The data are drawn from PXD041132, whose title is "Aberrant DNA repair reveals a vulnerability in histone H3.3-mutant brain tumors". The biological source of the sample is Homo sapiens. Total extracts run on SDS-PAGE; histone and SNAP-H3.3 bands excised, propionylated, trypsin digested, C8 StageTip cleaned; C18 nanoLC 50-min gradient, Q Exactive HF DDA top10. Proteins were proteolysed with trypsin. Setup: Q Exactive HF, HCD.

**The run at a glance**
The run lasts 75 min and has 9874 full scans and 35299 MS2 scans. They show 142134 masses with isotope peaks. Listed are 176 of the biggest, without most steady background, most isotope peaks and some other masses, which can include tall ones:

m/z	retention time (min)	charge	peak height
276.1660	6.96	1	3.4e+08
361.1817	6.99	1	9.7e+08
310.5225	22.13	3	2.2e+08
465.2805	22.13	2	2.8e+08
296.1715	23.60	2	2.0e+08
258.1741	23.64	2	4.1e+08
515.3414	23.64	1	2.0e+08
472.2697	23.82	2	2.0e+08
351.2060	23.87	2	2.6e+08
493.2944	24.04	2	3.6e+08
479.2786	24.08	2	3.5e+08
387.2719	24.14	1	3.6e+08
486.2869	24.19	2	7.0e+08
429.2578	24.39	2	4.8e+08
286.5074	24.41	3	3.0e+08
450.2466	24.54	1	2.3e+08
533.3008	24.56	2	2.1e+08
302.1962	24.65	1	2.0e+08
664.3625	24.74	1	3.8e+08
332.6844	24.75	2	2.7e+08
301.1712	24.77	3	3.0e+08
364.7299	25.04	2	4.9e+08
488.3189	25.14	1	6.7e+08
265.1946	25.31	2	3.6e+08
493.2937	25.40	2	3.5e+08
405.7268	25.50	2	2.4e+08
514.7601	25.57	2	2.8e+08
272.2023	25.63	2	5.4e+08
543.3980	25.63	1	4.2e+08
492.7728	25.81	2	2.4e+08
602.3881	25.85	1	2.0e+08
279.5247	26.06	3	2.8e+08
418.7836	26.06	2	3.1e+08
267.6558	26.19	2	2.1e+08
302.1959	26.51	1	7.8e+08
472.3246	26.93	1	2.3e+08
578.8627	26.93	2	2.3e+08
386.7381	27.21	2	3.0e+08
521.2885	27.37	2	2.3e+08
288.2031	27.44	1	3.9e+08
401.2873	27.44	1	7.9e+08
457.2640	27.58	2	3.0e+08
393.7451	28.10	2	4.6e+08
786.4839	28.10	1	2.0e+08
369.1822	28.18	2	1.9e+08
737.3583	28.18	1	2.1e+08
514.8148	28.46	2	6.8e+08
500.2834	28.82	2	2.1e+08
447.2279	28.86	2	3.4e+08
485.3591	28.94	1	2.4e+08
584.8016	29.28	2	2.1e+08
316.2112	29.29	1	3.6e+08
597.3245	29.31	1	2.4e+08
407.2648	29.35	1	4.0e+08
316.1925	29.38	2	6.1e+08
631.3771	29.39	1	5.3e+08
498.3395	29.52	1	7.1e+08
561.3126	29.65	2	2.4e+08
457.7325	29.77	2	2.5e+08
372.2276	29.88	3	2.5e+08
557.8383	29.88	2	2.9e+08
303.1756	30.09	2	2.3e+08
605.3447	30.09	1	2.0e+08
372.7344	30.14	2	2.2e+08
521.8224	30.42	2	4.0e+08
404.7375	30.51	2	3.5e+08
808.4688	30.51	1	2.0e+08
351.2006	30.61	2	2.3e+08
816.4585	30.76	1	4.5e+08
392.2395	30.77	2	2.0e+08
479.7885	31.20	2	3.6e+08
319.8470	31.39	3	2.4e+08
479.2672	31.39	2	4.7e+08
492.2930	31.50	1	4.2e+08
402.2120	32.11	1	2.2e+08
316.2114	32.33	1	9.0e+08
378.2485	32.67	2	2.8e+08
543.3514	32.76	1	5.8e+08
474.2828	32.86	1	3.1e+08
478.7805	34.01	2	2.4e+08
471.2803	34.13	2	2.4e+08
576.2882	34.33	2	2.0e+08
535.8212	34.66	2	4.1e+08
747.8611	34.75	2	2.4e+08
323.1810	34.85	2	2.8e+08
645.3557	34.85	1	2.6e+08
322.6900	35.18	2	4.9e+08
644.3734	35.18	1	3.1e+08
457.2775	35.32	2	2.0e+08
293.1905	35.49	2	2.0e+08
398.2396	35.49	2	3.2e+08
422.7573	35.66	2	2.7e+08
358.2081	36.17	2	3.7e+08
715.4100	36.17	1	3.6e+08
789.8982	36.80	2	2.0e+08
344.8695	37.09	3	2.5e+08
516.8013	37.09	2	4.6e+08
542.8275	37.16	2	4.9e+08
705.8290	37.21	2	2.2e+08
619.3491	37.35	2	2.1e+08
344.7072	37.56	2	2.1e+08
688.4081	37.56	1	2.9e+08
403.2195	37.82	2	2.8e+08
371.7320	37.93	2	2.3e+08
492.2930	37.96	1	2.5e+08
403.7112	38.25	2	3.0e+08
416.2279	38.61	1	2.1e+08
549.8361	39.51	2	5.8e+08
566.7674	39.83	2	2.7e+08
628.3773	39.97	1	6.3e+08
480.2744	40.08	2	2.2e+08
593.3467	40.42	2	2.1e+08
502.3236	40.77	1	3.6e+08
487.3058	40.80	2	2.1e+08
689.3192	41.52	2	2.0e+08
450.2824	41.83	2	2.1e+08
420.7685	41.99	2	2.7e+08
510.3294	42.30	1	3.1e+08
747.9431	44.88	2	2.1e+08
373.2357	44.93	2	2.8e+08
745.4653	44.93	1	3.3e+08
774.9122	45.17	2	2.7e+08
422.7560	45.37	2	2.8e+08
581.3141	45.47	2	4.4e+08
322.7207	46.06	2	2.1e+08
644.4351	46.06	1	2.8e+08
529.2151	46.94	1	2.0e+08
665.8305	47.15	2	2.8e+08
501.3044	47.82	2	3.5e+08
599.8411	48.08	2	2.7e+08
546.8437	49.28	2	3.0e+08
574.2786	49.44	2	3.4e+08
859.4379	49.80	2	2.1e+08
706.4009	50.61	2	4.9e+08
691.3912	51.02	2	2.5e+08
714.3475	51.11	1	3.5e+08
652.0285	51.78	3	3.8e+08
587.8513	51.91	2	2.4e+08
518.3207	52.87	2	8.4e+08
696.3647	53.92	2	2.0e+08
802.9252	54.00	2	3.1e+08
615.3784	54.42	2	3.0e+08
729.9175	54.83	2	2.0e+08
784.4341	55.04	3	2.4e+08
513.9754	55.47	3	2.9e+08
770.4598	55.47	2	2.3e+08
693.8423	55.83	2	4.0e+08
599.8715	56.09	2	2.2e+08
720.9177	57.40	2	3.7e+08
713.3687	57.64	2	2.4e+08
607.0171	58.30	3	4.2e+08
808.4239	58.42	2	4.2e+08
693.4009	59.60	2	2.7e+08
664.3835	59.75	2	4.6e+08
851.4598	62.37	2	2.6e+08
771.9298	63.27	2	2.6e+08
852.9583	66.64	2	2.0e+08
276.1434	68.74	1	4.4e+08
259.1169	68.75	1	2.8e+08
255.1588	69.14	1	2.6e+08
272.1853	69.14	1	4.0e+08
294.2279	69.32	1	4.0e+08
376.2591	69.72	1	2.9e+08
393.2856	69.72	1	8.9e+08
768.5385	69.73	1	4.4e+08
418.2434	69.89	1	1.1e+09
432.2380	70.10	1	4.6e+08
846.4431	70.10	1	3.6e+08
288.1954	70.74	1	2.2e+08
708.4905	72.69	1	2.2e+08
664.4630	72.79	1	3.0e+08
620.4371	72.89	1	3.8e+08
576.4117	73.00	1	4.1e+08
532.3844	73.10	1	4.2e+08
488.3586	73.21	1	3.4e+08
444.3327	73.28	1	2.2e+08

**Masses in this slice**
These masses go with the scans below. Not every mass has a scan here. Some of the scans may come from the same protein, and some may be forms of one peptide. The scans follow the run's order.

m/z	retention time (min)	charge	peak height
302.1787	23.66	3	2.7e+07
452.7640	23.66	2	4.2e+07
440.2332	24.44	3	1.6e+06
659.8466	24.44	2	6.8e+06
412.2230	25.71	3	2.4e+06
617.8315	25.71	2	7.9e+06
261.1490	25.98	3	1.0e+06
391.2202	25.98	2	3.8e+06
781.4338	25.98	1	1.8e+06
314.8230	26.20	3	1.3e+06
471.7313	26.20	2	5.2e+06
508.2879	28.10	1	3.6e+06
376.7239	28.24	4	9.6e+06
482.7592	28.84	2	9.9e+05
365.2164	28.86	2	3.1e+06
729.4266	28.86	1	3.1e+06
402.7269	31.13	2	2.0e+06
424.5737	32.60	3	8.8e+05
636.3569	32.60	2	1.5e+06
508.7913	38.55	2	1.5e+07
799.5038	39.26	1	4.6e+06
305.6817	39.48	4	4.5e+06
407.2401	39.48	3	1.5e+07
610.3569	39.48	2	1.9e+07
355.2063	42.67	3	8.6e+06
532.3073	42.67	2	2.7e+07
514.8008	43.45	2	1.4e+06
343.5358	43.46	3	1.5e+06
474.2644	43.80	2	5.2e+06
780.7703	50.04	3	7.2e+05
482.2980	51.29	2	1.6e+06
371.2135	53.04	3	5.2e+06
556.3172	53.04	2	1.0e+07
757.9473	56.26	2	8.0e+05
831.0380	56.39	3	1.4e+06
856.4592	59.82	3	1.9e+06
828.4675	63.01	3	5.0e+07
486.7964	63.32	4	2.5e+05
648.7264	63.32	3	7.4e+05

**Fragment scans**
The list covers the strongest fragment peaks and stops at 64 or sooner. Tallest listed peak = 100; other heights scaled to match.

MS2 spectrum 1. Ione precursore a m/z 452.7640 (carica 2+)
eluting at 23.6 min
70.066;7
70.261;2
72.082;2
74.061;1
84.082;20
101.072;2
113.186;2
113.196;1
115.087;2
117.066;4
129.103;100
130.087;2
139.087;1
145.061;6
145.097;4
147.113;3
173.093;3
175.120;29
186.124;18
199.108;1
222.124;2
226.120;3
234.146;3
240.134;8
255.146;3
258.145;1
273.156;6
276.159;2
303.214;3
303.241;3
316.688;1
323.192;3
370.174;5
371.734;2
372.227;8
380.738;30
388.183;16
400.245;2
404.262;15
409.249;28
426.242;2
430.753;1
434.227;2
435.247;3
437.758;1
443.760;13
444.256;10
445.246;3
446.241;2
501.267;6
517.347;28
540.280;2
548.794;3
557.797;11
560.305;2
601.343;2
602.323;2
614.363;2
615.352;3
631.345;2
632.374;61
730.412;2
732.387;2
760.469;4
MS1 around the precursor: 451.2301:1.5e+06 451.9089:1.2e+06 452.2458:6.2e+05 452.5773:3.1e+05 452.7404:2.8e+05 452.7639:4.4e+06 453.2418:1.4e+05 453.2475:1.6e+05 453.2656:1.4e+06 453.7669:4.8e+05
Fragment ions:
632.374	y5
380.738	y6++
175.120	y1
517.347	y4
409.249	y7++
84.082	immonium K-NH3
186.124	GK internal
388.183	b4
404.262	y3
443.760	parent-H2O++
444.256	parent-NH3++
372.227	y6-NH3++
145.061	b2
501.267	b5
273.156	b3
370.174	b4-H2O
760.469	y6
117.066	a2
615.352	y5-NH3
303.214	y2
255.146	b3-H2O
400.245	y7-H2O++
371.734	y6-H2O++
614.363	y5-H2O
730.412	b7
74.061	immonium T
316.688	y5++
Proposed peptides:
1. SGKDLTKR: firm
From: Protein SET (SET, Q01105)

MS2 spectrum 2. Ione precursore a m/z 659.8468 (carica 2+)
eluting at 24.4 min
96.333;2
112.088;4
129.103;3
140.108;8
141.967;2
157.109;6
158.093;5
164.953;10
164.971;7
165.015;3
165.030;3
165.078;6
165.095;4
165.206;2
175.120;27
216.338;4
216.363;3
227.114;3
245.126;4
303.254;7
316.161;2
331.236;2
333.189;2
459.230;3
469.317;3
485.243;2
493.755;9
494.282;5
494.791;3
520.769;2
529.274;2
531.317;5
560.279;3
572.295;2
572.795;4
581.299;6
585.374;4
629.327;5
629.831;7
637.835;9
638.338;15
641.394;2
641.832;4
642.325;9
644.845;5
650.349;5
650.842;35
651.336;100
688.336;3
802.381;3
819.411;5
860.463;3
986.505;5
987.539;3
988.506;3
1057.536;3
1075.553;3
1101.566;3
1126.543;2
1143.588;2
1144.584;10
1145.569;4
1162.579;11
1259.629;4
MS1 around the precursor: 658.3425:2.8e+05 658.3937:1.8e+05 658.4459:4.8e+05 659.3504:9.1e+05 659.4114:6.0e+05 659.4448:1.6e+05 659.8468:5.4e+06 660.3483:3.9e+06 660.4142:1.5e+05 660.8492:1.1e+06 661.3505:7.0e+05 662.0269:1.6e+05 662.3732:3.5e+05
Fragment ions:
651.336	parent-NH3++
650.842	parent-H2O++
175.120	y1
1162.579	y10
1144.584	b10
493.755	b8++
157.109	y1-H2O
158.093	y1-NH3
986.505	b8
245.126	y2-NH3
572.795	b10++
1145.569	y10-NH3
112.088	immonium R-NH3
1057.536	b9
802.381	b7
227.114	b2-NH3
1075.553	y9
860.463	y7
688.336	b6
988.506	y8
459.230	b4
560.279	b5
316.161	y3-NH3
1126.543	b10-H2O
333.189	y3
485.243	b8-NH3++
529.274	b9++
520.769	b9-NH3++
Proposed peptides:
1. RSSQTQNK[Propionyl]ASR: good
From: Protein SET (SET, Q01105) (or a close relative)

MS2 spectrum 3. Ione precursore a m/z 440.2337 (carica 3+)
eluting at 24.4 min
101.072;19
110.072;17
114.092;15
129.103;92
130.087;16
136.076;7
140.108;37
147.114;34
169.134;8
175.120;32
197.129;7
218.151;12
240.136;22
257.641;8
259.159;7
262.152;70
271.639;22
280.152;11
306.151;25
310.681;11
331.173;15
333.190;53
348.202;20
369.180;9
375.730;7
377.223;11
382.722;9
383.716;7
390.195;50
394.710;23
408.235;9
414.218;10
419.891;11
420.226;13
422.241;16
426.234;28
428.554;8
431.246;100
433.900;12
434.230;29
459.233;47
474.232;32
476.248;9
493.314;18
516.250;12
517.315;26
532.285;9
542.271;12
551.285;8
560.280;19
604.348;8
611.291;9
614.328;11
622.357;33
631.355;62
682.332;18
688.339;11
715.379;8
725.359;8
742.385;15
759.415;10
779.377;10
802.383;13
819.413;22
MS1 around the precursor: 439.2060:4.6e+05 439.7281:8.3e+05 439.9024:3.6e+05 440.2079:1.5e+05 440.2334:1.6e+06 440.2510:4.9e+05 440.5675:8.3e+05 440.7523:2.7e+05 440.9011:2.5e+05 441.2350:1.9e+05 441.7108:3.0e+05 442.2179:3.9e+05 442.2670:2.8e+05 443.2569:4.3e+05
Same neutral mass as scan 2, at another charge and at about the same time. The peaks in common include that scan's b4, b5, b6, b7, y1 and y3.
Fragment ions:
262.152	y2
631.355	y5
333.190	y3
459.233	b4
175.120	y1
434.230	parent-H2O+++
517.315	y4
271.639	b5-H2O++
560.280	b5
101.072	immonium Q
742.385	y6-NH3
331.173	b3
802.383	b7
542.271	b5-H2O
614.328	y5-NH3
688.339	b6
759.415	y6
532.285	a5
259.159	y4++
Proposed peptides:
1. RSSQTQNK[Propionyl]ASR: good
From: Protein SET (SET, Q01105) (or a close relative)

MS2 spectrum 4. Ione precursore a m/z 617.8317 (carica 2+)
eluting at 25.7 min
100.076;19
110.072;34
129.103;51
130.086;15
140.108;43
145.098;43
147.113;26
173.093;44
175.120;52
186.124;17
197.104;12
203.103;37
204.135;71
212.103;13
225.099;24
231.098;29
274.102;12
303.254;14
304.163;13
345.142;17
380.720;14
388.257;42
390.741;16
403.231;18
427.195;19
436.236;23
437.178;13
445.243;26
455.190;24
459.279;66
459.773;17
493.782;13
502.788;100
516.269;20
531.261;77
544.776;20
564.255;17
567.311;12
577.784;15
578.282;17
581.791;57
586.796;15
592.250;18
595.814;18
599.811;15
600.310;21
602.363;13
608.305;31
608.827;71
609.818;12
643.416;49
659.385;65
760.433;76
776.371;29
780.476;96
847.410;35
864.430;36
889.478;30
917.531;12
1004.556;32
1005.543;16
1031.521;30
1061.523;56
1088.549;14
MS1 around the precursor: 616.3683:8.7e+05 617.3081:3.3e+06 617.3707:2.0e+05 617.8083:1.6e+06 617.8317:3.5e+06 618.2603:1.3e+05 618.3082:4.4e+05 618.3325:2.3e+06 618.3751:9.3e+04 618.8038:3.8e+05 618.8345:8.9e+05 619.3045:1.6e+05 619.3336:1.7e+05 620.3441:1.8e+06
Fragment ions:
502.788	y8++
780.476	y6
204.135	y2
608.827	parent-H2O++
129.103	y1-H2O
643.416	y5
388.257	y3
203.103	a2
847.410	b7
110.072	immonium H
1031.521	b8
231.098	b2
776.371	b6
147.113	y1
225.099	SH internal
455.190	b4
544.776	b9++
516.269	b8++
427.195	a4
592.250	b5
186.124	y2-H2O
564.255	a5
390.741	y6++
130.086	y1-NH3
1088.549	b9
493.782	y8-H2O++
437.178	b4-H2O
567.311	y9++
917.531	y7
197.104	SH-CO internal
Proposed peptides:
1. TESHHK[Propionyl]AK[Propionyl]GK: good
From: Histone H2A type 1-D (H2AC7, P20671) (or a close relative)

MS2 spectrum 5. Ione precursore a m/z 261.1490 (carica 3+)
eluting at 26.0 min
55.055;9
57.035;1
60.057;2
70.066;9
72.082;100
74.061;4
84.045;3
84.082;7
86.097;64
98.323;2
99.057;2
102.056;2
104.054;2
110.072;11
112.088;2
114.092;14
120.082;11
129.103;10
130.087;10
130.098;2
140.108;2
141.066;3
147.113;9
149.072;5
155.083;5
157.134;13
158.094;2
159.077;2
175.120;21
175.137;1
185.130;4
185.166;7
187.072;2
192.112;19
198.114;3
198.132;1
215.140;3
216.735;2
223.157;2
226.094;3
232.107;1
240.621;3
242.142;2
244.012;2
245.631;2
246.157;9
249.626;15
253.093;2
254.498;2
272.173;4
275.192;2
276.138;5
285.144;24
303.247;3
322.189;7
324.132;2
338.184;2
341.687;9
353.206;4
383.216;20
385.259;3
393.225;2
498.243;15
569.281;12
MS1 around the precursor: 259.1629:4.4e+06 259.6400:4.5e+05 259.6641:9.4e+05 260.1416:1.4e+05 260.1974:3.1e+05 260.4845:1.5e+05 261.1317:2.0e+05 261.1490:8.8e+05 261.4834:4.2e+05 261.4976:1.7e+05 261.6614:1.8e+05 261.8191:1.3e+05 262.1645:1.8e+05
Fragment ions:
72.082	immonium V
86.097	immonium L/I
285.144	y5++
175.120	y1
383.216	y3
192.112	y3++
498.243	y4
249.626	y4++
157.134	LA-CO internal
569.281	y5
110.072	immonium H
246.157	y2
341.687	y6++
185.166	a2
276.138	y5-H2O++
185.130	LA internal
240.621	y4-H2O++
159.077	AD-CO internal
324.132	ADH internal
253.093	DH internal
187.072	AD internal
112.088	immonium R-NH3
158.094	y1-NH3
Proposed peptides:
1. VLADHAR: firm
From: Alanine--tRNA ligase, cytoplasmic (AARS1, P49588)

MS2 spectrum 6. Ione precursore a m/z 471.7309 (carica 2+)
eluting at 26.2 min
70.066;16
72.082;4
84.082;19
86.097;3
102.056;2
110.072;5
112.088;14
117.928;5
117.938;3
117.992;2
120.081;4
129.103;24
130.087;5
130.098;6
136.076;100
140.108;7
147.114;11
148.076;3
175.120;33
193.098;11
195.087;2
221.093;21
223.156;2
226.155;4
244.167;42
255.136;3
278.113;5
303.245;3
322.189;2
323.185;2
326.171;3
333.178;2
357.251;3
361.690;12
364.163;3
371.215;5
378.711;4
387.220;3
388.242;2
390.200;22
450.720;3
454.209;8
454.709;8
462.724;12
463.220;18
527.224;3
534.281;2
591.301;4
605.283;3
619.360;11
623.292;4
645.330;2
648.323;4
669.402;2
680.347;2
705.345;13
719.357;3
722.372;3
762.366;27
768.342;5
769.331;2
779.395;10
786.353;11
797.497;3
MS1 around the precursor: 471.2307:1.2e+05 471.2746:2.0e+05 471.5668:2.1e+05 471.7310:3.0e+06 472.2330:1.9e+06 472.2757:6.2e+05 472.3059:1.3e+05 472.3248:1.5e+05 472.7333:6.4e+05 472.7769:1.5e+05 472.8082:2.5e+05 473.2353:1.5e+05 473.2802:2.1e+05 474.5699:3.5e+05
Fragment ions:
136.076	immonium Y
175.120	y1
762.366	y8-NH3
390.200	y8++
221.093	b2
463.220	parent-NH3++
112.088	immonium R-NH3
705.345	y7-NH3
462.724	parent-H2O++
361.690	y7++
193.098	a2
779.395	y8
371.215	y3-NH3
768.342	b8
278.113	b3
591.301	y5-NH3
648.323	y6-NH3
722.372	y7
534.281	y4-NH3
388.242	y3
333.178	y6++
Proposed peptides:
1. YGGGGYGRR: good
From: Serine/arginine-rich splicing factor 2 (SRSF2, Q01130)

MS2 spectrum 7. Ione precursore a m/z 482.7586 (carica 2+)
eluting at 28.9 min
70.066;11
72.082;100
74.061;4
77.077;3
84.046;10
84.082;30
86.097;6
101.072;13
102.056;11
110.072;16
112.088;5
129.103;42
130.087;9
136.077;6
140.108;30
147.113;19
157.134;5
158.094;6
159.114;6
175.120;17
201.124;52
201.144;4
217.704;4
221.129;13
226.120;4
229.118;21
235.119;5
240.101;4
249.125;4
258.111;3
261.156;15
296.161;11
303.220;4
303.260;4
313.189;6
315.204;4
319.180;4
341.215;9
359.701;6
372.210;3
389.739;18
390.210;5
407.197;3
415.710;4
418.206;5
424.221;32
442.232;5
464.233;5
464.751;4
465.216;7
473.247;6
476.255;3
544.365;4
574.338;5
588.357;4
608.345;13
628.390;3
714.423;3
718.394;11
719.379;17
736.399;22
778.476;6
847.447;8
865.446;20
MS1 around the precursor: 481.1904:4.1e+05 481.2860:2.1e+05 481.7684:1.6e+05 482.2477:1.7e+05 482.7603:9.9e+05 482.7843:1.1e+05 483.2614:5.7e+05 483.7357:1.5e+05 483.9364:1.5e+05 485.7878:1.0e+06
Fragment ions:
72.082	immonium V
201.124	a2
129.103	y1-H2O
424.221	y3
84.082	immonium K-NH3
736.399	y5
229.118	b2
865.446	y6
147.113	y1
719.379	y5-NH3
261.156	y2
608.345	y4
101.072	immonium Q
102.056	immonium E
296.161	y4-NH3++
84.046	immonium E-H2O
130.087	y1-NH3
847.447	y6-H2O
136.077	immonium Y
313.189	QK[Propionyl] internal
442.232	EQK[Propionyl] internal
240.101	EQ-H2O internal
407.197	y3-NH3
258.111	EQ internal
476.255	QK[Propionyl]Y internal
Proposed peptides:
1. VEQK[Propionyl]YNK: good
From: Protein SET (SET, Q01105) (or a close relative)

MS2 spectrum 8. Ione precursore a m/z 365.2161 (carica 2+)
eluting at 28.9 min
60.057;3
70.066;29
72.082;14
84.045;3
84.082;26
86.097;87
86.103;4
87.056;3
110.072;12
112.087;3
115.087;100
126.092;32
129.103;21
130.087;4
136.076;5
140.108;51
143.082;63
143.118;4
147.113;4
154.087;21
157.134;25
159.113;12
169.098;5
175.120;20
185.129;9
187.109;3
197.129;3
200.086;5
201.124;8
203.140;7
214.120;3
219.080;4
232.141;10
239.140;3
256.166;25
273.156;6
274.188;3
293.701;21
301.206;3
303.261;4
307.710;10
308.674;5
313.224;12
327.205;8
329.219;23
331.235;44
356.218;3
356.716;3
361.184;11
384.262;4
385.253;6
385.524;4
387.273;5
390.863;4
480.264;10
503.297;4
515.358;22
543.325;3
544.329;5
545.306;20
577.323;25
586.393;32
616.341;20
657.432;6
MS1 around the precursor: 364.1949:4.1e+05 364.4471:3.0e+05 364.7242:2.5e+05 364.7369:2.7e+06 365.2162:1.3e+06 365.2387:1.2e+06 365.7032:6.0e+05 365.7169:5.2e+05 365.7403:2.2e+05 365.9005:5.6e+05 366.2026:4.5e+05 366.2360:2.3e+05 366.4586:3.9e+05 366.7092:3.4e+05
Fragment ions:
86.097	immonium L/I
157.134	a2
256.166	b3
175.120	y1
545.306	y5
616.341	y6
361.184	y3
232.141	y2
185.129	b2
273.156	y5++
308.674	y6++
84.045	immonium E-H2O
112.087	immonium R-NH3
Proposed peptides:
1. LAALEGR: good
From: Pentraxin-4 (PTX4, Q96A99)

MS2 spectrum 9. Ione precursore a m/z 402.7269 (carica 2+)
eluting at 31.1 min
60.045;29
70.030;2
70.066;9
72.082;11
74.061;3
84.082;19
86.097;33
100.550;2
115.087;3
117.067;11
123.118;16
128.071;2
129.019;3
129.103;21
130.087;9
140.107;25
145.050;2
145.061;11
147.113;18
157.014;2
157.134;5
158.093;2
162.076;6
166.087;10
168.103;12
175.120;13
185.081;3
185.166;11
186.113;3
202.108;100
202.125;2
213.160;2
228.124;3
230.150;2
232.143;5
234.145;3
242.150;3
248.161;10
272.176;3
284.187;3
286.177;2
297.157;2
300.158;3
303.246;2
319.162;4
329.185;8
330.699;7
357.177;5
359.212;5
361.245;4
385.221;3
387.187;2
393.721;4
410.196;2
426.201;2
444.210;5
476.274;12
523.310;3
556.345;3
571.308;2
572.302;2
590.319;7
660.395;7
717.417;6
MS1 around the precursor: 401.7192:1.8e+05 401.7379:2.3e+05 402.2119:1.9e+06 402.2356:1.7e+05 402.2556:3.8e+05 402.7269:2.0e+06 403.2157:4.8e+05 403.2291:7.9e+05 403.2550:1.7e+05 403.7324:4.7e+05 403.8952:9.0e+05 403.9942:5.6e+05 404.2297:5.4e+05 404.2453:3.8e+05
Compared with scan 1, the neutral mass is about 100.07 Da lighter. Recurring here: scan 1's b2. Shifted by that mass, divided by the ion's charge: scan 1's y6 to 660.395 (y5 here), y6++ to 330.699 (y5++ here), y7++ to 359.212 (y6++ here).
Fragment ions:
86.097	immonium L/I
60.045	a1
129.103	y1-H2O
84.082	immonium K-NH3
147.113	y1
476.274	y4
145.061	b2
117.067	a2
248.161	y2
130.087	y1-NH3
329.185	b3
330.699	y5++
660.395	y5
717.417	y6
359.212	y6++
357.177	GK[Propionyl]D internal
444.210	b4
361.245	y3
393.721	parent-H2O++
74.061	immonium T
230.150	y2-H2O
426.201	b4-H2O
Proposed peptides:
1. SGK[Propionyl]DLTK: good
From: Protein SET (SET, Q01105)

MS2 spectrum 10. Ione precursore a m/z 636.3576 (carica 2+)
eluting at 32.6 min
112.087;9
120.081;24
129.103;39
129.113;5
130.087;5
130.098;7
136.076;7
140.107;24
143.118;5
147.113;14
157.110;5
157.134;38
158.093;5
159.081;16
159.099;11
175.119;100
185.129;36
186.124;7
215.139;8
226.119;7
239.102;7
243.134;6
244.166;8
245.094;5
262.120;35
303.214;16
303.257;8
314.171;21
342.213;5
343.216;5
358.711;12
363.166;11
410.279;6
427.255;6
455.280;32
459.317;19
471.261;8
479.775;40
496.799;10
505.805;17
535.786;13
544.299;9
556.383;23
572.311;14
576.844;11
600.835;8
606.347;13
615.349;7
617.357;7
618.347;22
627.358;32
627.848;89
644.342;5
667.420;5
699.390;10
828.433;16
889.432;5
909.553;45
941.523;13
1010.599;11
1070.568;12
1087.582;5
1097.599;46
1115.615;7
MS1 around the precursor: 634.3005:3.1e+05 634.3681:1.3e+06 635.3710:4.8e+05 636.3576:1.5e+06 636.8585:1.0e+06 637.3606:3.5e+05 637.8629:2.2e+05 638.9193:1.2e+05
Fragment ions:
175.119	y1
627.848	parent-NH3++
1097.599	b9
479.775	y7++
157.134	a2
185.129	b2
627.358	parent-H2O++
314.171	b3
459.317	y3
828.433	y6-NH3
303.214	y2
941.523	y7-NH3
535.786	y8-NH3++
358.711	y5++
1070.568	y8-NH3
699.390	y5-NH3
112.087	immonium R-NH3
544.299	y8++
215.139	LE-CO internal
471.261	y7-NH3++
600.835	y9++
427.255	b4
243.134	LE internal
158.093	y1-NH3
157.110	y1-H2O
1087.582	y8
129.113	immonium R
Proposed peptides:
1. ALELEQERKR: firm
From: Moesin (MSN, P26038)

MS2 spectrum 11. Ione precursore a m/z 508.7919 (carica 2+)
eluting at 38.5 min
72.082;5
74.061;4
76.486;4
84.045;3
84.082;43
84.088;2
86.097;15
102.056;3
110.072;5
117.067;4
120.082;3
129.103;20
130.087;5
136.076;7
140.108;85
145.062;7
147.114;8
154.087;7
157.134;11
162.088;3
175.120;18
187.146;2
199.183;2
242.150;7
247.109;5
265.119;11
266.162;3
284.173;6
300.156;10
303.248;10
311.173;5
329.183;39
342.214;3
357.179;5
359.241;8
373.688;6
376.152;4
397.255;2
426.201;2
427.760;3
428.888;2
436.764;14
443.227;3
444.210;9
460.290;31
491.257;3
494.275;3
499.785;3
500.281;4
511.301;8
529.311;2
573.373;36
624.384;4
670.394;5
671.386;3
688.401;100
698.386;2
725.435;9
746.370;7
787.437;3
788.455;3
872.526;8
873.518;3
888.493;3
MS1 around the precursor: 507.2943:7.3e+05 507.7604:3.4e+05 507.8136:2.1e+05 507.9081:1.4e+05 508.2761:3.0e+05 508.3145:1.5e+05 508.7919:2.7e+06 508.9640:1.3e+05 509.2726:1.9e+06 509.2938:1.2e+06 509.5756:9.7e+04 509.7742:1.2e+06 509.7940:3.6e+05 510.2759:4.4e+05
Against scan 1, the neutral mass is about 112.06 Da heavier. Shared peaks include that scan's b2 and y1. Moved by the same mass, divided by the ion's charge: scan 1's y6 to 872.526, y6++ to 436.764.
Fragment ions:
688.401	y5
329.183	b3
573.373	y4
460.290	y3
175.120	y1
86.097	immonium L/I
436.764	y6++
300.156	K[Propionyl]D internal
444.210	b4
359.241	y2
872.526	y6
242.150	GK[Propionyl] internal
145.062	b2
670.394	y5-H2O
311.173	b3-H2O
357.179	GK[Propionyl]D internal
74.061	immonium T
117.067	a2
500.281	parent-NH3++
499.785	parent-H2O++
342.214	y2-NH3
427.760	y6-H2O++
426.201	b4-H2O
Proposed peptides:
1. SGK[Propionyl]DLTK[Propionyl]R: good
From: Protein SET (SET, Q01105)

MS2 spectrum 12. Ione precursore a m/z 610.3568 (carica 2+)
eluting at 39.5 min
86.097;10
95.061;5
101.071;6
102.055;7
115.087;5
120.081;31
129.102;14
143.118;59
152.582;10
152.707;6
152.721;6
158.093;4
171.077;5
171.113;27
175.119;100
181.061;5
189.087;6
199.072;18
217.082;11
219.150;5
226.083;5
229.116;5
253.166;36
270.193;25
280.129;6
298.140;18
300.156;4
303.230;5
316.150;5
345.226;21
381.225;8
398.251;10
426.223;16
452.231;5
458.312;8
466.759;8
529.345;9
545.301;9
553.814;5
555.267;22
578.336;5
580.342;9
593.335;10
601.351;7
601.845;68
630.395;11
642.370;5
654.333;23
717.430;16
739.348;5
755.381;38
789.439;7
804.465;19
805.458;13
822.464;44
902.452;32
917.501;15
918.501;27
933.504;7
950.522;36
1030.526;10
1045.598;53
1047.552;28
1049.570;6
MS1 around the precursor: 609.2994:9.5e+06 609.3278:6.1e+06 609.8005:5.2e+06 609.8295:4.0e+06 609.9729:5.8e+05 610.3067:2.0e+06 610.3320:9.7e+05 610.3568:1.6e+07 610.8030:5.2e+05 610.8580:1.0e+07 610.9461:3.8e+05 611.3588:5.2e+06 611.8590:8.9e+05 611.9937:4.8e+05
Fragment ions:
175.119	y1
601.845	parent-NH3++
1045.598	b8
822.464	y6
253.166	b2-NH3
950.522	y7
120.081	immonium F
270.193	b2
917.501	b7
86.097	immonium L/I
398.251	b3
545.301	y8-NH3++
381.225	b3-NH3
601.351	parent-H2O++
933.504	y7-NH3
789.439	b6
101.071	immonium Q
642.370	b5
578.336	y4
553.814	y8++
158.093	y1-NH3
Proposed peptides:
1. LRQPFFQKR: firm
From: Protein SET (SET, Q01105) (or a close relative)

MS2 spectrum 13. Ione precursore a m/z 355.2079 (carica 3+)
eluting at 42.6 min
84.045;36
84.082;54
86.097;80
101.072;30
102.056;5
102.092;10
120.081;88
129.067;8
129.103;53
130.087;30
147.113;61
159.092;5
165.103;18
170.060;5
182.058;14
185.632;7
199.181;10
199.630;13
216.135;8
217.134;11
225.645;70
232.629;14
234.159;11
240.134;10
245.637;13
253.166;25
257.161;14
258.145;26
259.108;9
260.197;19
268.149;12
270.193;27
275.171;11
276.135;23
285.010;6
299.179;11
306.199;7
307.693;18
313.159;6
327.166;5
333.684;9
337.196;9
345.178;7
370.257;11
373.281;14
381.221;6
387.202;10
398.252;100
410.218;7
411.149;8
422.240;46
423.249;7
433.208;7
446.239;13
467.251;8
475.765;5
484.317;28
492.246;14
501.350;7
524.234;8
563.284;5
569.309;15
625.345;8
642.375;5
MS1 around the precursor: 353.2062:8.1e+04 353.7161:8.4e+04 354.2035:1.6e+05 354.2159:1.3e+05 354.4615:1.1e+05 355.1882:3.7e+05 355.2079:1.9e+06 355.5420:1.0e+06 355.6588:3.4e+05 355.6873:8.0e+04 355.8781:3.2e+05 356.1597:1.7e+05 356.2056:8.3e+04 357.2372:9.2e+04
Relative to scan 12, the neutral mass is about 156.10 Da lighter. The peaks in common include scan 12's b2, b3 and b5. Shifted by that mass, divided by the ion's charge: that scan's y4 to 422.240 (y3 here), y8++ to 475.765 (y7++ here).
Fragment ions:
398.252	b3
120.081	immonium F
86.097	immonium L/I
147.113	y1
84.082	immonium K-NH3
129.103	y1-H2O
422.240	y3
84.045	immonium Q-NH3
130.087	y1-NH3
101.072	immonium Q
270.193	b2
258.145	y2-NH3
253.166	b2-NH3
276.135	FQ internal
569.309	y4
257.161	y2-H2O
199.630	b3++
275.171	y2
370.257	a3
333.684	y5++
625.345	b5-NH3
467.251	y7-NH3++
381.221	b3-NH3
642.375	b5
475.765	y7++
Proposed peptides:
1. LRQPFFQK: firm
From: Protein SET (SET, Q01105) (or a close relative)

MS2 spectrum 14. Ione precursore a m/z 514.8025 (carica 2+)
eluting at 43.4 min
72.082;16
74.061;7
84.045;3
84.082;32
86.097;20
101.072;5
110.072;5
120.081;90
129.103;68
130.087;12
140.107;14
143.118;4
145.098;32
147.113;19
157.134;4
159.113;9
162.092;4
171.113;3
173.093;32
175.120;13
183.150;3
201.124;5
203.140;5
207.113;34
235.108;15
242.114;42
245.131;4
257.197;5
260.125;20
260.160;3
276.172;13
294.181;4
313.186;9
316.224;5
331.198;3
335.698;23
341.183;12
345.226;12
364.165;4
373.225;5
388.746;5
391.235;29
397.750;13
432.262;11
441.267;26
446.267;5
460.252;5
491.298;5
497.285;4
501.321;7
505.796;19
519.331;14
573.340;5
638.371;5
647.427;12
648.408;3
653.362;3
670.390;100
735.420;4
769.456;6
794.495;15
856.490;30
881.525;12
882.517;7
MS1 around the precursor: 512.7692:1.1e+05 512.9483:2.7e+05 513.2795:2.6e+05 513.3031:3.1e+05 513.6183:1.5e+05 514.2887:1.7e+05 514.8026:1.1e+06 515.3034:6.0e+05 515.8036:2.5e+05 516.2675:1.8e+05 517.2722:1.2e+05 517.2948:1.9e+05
Fragment ions:
120.081	immonium F
129.103	y1-H2O
207.113	a2
84.082	immonium K-NH3
391.235	y3
441.267	y7++
505.796	parent-H2O++
147.113	y1
235.108	b2
794.495	y6
519.331	y4
397.750	y6++
276.172	y2-H2O
130.087	y1-NH3
647.427	y5
881.525	y7
432.262	y7-H2O++
501.321	y4-H2O
373.225	y3-H2O
491.298	SFKK internal
638.371	b5
364.165	b3-H2O
735.420	b6
294.181	y2
Proposed peptides:
1. FSFKKPFK: firm
From: MARCKS-related protein (MARCKSL1, P49006)
Another precursor seems to contribute: TASVPLDAVR (2+, m/z 514.79): b2 173.093, y1 175.120, b3 260.125, y3 345.226, y4 460.252, y5 573.340, y6 670.390, y7 769.456, y8 856.490

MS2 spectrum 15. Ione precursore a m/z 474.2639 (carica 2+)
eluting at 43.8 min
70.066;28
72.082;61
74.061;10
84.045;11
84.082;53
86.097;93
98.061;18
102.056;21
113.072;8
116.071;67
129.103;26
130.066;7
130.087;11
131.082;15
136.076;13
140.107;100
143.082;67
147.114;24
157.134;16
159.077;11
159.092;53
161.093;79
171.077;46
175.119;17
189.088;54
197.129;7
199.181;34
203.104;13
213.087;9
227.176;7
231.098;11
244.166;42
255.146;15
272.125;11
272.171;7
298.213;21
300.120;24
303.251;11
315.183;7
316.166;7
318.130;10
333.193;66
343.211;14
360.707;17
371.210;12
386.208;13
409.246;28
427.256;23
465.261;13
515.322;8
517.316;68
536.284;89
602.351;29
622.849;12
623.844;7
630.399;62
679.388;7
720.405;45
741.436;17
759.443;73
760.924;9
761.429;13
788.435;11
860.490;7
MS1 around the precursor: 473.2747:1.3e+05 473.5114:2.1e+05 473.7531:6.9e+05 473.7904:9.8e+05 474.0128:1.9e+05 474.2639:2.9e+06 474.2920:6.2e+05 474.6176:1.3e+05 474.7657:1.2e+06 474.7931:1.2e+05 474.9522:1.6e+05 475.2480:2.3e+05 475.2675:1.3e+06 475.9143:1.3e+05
Fragment ions:
86.097	immonium L/I
161.093	a2
759.443	y5
517.316	y3
333.193	y2
630.399	y4
189.088	b2
84.082	immonium K-NH3
159.092	immonium W
171.077	b2-H2O
409.246	EIK[Propionyl]-H2O internal
129.103	y1-H2O
147.114	y1
300.120	b3-H2O
427.256	EIK[Propionyl] internal
102.056	immonium E
741.436	y5-H2O
465.261	parent-H2O++
130.087	y1-NH3
84.045	immonium E-H2O
318.130	b3
74.061	immonium T
860.490	y6
315.183	y2-H2O
316.166	y2-NH3
Proposed peptides:
1. STEIK[Propionyl]WK: good
From: Protein SET (SET, Q01105)

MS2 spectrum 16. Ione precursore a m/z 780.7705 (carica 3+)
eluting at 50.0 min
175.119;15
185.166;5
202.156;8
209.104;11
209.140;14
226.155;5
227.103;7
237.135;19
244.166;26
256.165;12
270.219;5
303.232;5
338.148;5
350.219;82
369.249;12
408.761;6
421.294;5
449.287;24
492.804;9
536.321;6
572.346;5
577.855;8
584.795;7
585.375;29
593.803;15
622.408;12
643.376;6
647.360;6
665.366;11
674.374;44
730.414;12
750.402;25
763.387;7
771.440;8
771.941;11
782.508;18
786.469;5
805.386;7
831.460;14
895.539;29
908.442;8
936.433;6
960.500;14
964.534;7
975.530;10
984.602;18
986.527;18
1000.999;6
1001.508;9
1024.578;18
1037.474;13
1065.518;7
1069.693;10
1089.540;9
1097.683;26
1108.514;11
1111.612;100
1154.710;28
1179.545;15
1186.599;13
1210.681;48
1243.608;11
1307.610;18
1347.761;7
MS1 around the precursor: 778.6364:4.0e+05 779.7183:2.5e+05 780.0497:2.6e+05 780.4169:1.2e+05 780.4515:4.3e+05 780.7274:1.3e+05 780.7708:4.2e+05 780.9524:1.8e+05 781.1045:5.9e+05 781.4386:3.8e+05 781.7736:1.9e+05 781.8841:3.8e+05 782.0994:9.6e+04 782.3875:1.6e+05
Fragment ions:
895.539	b7-H2O
1154.710	b10
244.166	y2
1097.683	b9
984.602	b8
986.527	y20++
593.803	y12++
960.500	y10
831.460	y9
1186.599	y12
730.414	y8
369.249	b2
622.408	b4
1243.608	y13
1069.693	a9
1089.540	y11
492.804	b8++
577.855	b10++
584.795	y12-H2O++
643.376	y7
408.761	b6++
572.346	y6
226.155	y2-H2O
Proposed peptides:
1. K[Propionyl]K[Propionyl]PRPPPALGPEETSASAGLPK: fair
2. [Propionyl]-KK[Propionyl]PRPPPALGPEETSASAGLPK: speculative
Too few site-determining ions to place the modification firmly.
From: Protein SET (SET, Q01105)

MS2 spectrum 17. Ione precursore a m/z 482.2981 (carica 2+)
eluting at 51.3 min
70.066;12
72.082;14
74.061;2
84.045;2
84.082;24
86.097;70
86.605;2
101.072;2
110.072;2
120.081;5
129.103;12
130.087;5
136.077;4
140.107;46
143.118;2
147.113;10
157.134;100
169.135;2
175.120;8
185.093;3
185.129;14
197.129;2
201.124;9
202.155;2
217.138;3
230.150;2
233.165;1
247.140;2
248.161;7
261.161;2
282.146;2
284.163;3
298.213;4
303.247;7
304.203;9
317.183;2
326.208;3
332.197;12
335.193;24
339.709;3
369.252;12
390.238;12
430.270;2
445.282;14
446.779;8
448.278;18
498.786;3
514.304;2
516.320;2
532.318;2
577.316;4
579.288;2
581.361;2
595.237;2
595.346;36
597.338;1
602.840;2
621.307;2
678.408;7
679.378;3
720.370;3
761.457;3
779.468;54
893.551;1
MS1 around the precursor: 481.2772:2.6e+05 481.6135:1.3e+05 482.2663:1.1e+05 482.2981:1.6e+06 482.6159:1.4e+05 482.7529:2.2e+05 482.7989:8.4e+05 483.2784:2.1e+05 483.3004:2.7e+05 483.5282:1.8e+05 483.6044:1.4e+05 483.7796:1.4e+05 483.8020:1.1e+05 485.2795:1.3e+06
Fragment ions:
157.134	a2
86.097	immonium L/I
779.468	y6
595.346	y5
335.193	y3
84.082	immonium K-NH3
448.278	y4
445.282	IK[Propionyl]F internal
185.129	b2
332.197	K[Propionyl]F internal
129.103	y1-H2O
390.238	y6++
369.252	b3
147.113	y1
201.124	LS internal
304.203	K[Propionyl]F-CO internal
446.779	y7++
248.161	y2
120.081	immonium F
130.087	y1-NH3
298.213	IK[Propionyl] internal
761.457	y6-H2O
74.061	immonium T
430.270	y4-H2O
230.150	y2-H2O
317.183	y3-H2O
261.161	FL internal
532.318	K[Propionyl]FLS internal
516.320	b4
233.165	FL-CO internal
Proposed peptides:
1. AIK[Propionyl]FLSTK: good
From: Apoptosis inhibitor 5 (API5, Q9BZZ5)

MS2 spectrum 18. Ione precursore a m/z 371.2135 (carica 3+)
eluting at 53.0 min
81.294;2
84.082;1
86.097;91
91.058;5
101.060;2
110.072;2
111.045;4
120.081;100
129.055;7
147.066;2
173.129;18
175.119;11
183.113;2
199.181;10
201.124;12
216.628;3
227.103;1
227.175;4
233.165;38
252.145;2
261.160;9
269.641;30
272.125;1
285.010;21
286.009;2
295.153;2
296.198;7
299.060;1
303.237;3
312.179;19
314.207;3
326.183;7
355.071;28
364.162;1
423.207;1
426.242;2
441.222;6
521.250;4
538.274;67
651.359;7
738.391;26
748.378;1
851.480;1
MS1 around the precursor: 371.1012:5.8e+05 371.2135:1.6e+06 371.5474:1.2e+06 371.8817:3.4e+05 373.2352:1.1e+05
Fragment ions:
120.081	immonium F
86.097	immonium L/I
538.274	y4
233.165	a2
269.641	y4++
738.391	y6
312.179	y2
173.129	LS-CO internal
201.124	LS internal
175.119	y1
199.181	LL-CO internal
261.160	b2
296.198	LLS-H2O internal
651.359	y5
326.183	y5++
441.222	y3
227.175	LL internal
521.250	y4-NH3
314.207	LLS internal
183.113	LS-H2O internal
426.242	y7++
110.072	immonium H
295.153	y2-NH3
851.480	y7
227.103	PE internal
423.207	y3-H2O
364.162	PEH internal
Proposed peptides:
1. FLLSLPEHR: firm
From: 26S proteasome non-ATPase regulatory subunit 6 (PSMD6, Q15008)

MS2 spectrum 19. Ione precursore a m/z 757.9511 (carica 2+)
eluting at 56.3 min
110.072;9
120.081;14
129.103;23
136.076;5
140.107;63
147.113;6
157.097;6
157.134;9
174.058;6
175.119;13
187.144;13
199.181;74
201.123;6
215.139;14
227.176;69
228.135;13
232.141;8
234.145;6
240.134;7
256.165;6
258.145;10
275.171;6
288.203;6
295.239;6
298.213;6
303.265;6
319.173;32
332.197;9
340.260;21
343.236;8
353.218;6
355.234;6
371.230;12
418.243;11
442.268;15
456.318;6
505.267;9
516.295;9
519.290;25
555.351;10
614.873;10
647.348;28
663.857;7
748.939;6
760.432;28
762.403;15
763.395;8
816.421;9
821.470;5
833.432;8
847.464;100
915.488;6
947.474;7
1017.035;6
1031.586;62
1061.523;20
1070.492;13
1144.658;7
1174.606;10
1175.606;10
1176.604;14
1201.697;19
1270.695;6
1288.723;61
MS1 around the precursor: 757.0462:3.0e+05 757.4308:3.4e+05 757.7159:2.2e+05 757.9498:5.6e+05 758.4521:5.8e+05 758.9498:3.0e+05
Fragment ions:
847.464	y8
199.181	a2
227.176	b2
1031.586	y9
1288.723	y12
319.173	y3
647.348	y6
760.432	y7
519.290	y5
1201.697	y11
442.268	SGLK[Propionyl] internal
175.119	y1
371.230	b4
418.243	y4
258.145	LSG internal
516.295	y9++
232.141	y2
343.236	a4
240.134	LSG-H2O internal
201.123	LS internal
748.939	parent-H2O++
355.234	GLK[Propionyl] internal
298.213	LK[Propionyl] internal
353.218	b4-H2O
Proposed peptides:
1. ILSGLK[Propionyl]SLQTVSGR: good
From: Apoptosis inhibitor 5 (API5, Q9BZZ5)

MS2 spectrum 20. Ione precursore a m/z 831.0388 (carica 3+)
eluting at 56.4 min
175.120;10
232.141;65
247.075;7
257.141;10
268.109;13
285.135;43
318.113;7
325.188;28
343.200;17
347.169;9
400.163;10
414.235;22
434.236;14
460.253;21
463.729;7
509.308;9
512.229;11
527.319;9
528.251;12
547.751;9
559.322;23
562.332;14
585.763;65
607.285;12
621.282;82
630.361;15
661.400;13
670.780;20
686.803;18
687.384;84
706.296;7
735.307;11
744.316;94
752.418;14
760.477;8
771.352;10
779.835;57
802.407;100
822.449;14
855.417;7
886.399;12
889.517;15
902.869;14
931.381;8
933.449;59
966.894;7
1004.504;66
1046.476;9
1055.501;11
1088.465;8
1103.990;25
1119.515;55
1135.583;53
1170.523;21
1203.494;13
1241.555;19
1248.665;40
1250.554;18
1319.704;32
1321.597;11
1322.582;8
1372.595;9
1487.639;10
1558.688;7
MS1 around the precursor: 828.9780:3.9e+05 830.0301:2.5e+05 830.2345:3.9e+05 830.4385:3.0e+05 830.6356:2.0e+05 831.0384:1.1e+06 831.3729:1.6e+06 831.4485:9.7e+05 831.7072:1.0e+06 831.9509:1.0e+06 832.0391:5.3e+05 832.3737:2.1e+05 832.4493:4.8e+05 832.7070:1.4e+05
Fragment ions:
802.407	y8
744.316	b12++
687.384	y7
621.282	b10++
232.141	y2
585.763	b9++
933.449	y9
779.835	b13++
1119.515	y11
285.135	b2
1103.990	y20++
559.322	y5
1170.523	b9
460.253	y4
1241.555	b10
686.803	b11++
1250.554	y12
630.361	y6
902.869	b15++
528.251	b8++
735.307	b12-H2O++
1321.597	y13
1055.501	b8
400.163	b3
1487.639	b12
175.120	y1
257.141	a2
347.169	y3
1372.595	b11
1046.476	y19++
931.381	b16++
463.729	b7++
966.894	b17++
855.417	b6
247.075	MD internal
318.113	DAM internal
Proposed peptides:
1. FHDK[Propionyl]RDAEDAMDAMDGAVLDGR: good
From: Serine/arginine-rich splicing factor 2 (SRSF2, Q01130)

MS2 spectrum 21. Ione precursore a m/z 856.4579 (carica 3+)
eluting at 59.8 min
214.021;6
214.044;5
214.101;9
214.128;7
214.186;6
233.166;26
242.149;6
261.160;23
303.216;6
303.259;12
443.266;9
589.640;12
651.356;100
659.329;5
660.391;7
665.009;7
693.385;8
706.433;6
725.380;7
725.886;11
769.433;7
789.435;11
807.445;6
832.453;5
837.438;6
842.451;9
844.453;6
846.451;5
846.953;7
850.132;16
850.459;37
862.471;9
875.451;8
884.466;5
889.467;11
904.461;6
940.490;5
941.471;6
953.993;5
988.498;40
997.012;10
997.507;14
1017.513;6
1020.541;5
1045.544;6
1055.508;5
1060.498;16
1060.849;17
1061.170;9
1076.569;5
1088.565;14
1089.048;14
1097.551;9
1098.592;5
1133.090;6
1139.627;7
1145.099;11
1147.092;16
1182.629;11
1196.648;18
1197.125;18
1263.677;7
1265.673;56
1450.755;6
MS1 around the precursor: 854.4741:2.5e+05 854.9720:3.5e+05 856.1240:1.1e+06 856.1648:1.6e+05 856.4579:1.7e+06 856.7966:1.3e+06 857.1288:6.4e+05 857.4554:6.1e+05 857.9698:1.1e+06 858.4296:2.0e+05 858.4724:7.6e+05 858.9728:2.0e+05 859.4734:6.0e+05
Fragment ions:
651.356	y12++
1265.673	b11
988.498	y18-NH3++
850.459	parent-NH3+++
233.166	a2
261.160	b2
1196.648	b22++
1147.092	b21++
850.132	parent-H2O+++
1088.565	y20-NH3++
997.507	y18++ isotope
1145.099	y21-NH3++
889.467	b16++
789.435	y7
997.012	y18++
443.266	b4-H2O
875.451	y16-NH3++
660.391	y6
904.461	y8
242.149	AAV internal
953.993	b17++
Proposed peptides:
1. FLLSLPEHRGDAAVRDELMAAVR at M+1: good
From: 26S proteasome non-ATPase regulatory subunit 6 (PSMD6, Q15008)

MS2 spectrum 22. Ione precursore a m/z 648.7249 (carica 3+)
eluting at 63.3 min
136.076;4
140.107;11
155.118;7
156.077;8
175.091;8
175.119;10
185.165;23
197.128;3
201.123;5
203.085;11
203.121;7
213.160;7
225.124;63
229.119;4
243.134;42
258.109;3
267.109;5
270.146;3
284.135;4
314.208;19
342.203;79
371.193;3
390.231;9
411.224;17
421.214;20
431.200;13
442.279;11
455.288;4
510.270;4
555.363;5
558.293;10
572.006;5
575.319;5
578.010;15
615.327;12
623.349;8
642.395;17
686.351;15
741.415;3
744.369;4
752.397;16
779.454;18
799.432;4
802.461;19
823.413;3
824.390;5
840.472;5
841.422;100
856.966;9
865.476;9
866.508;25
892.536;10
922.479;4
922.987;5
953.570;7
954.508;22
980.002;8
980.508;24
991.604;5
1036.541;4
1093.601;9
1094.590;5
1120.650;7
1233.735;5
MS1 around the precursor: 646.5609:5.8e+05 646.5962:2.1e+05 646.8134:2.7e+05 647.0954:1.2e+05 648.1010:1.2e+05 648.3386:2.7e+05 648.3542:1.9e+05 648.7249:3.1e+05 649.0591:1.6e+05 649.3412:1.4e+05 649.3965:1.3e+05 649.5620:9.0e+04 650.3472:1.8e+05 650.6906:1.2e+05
Fragment ions:
342.203	LEV internal
866.508	y16++
185.165	a2
802.461	y15++
779.454	y7
642.395	y6
578.010	y16+++
442.279	y4
892.536	y8
175.119	y1
390.231	y7++
953.570	b9
1120.650	y10
213.160	b2
991.604	y9
555.363	y5
1233.735	y11
455.288	ILEV internal
258.109	GAE internal
371.193	GAEI internal
Proposed peptides:
1. VIKGAEILEVLHSLPAVR: firm
From: 26S proteasome non-ATPase regulatory subunit 6 (PSMD6, Q15008)
Another precursor seems to contribute: MALDIEIATYR (2+, m/z 648.34): b2 203.085, b4 431.200, y4 510.270, y5 623.349, y6 752.397, y7 865.476, y8 980.508

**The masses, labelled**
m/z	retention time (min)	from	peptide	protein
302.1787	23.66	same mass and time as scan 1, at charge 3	SGKDLTKR	SET
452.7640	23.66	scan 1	SGKDLTKR	SET
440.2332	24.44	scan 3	RSSQTQNK[Propionyl]ASR	SET (or a close relative)
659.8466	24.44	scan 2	RSSQTQNK[Propionyl]ASR	SET (or a close relative)
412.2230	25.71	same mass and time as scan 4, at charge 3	TESHHK[Propionyl]AK[Propionyl]GK	H2AC7 (or a close relative)
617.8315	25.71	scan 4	TESHHK[Propionyl]AK[Propionyl]GK	H2AC7 (or a close relative)
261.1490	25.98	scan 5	VLADHAR	AARS1
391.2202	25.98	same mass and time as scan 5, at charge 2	VLADHAR	AARS1
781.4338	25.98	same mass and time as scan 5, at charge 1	VLADHAR	AARS1
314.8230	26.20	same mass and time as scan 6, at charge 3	YGGGGYGRR	SRSF2
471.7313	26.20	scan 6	YGGGGYGRR	SRSF2
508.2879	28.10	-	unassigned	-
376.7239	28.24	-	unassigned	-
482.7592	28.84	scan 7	VEQK[Propionyl]YNK	SET (or a close relative)
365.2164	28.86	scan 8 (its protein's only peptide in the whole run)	LAALEGR	PTX4 (rests on one peptide)
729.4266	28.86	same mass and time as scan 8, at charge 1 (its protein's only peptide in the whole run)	LAALEGR	PTX4 (rests on one peptide)
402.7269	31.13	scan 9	SGK[Propionyl]DLTK	SET
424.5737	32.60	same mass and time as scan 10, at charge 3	ALELEQERKR	MSN
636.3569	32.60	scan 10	ALELEQERKR	MSN
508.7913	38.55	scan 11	SGK[Propionyl]DLTK[Propionyl]R	SET
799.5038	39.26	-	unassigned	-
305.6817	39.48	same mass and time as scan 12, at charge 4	LRQPFFQKR	SET (or a close relative)
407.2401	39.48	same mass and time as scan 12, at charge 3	LRQPFFQKR	SET (or a close relative)
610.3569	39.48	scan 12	LRQPFFQKR	SET (or a close relative)
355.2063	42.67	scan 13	LRQPFFQK	SET (or a close relative)
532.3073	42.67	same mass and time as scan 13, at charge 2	LRQPFFQK	SET (or a close relative)
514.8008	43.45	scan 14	FSFKKPFK	MARCKSL1
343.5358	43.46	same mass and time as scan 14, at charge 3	FSFKKPFK	MARCKSL1
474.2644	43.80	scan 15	STEIK[Propionyl]WK	SET
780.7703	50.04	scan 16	K[Propionyl]K[Propionyl]PRPPPALGPEETSASAGLPK (site uncertain)	SET
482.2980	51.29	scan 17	AIK[Propionyl]FLSTK	API5
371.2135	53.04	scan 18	FLLSLPEHR	PSMD6
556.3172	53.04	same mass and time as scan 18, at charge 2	FLLSLPEHR	PSMD6
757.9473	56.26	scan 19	ILSGLK[Propionyl]SLQTVSGR	API5
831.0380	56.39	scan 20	FHDK[Propionyl]RDAEDAMDAMDGAVLDGR	SRSF2
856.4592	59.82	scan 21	FLLSLPEHRGDAAVRDELMAAVR at M+1	PSMD6
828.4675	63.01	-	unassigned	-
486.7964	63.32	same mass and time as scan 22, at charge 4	VIKGAEILEVLHSLPAVR	PSMD6
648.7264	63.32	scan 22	VIKGAEILEVLHSLPAVR	PSMD6

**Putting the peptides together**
- Scans 1, 2, 3, 7, 9, 11, 12, 13, 15 and 16: 8 peptides of Protein SET (SET, Q01105). These scans cover residues 14-35, 69-84 and 168-192 of its 290 residues. 4 of the peptides could also come from a close relative.
- Scans 6 and 20: 2 peptides of Serine/arginine-rich splicing factor 2 (SRSF2, Q01130). These scans cover residues 62-83 and 110-118 of its 221 residues.
- Scans 17 and 19: 2 peptides of Apoptosis inhibitor 5 (API5, Q9BZZ5). These scans cover residues 151-158 and 197-210 of its 524 residues.
- Scans 18, 21 and 22: 3 peptides of 26S proteasome non-ATPase regulatory subunit 6 (PSMD6, Q15008). These scans cover residues 24-46 and 240-257 of its 389 residues.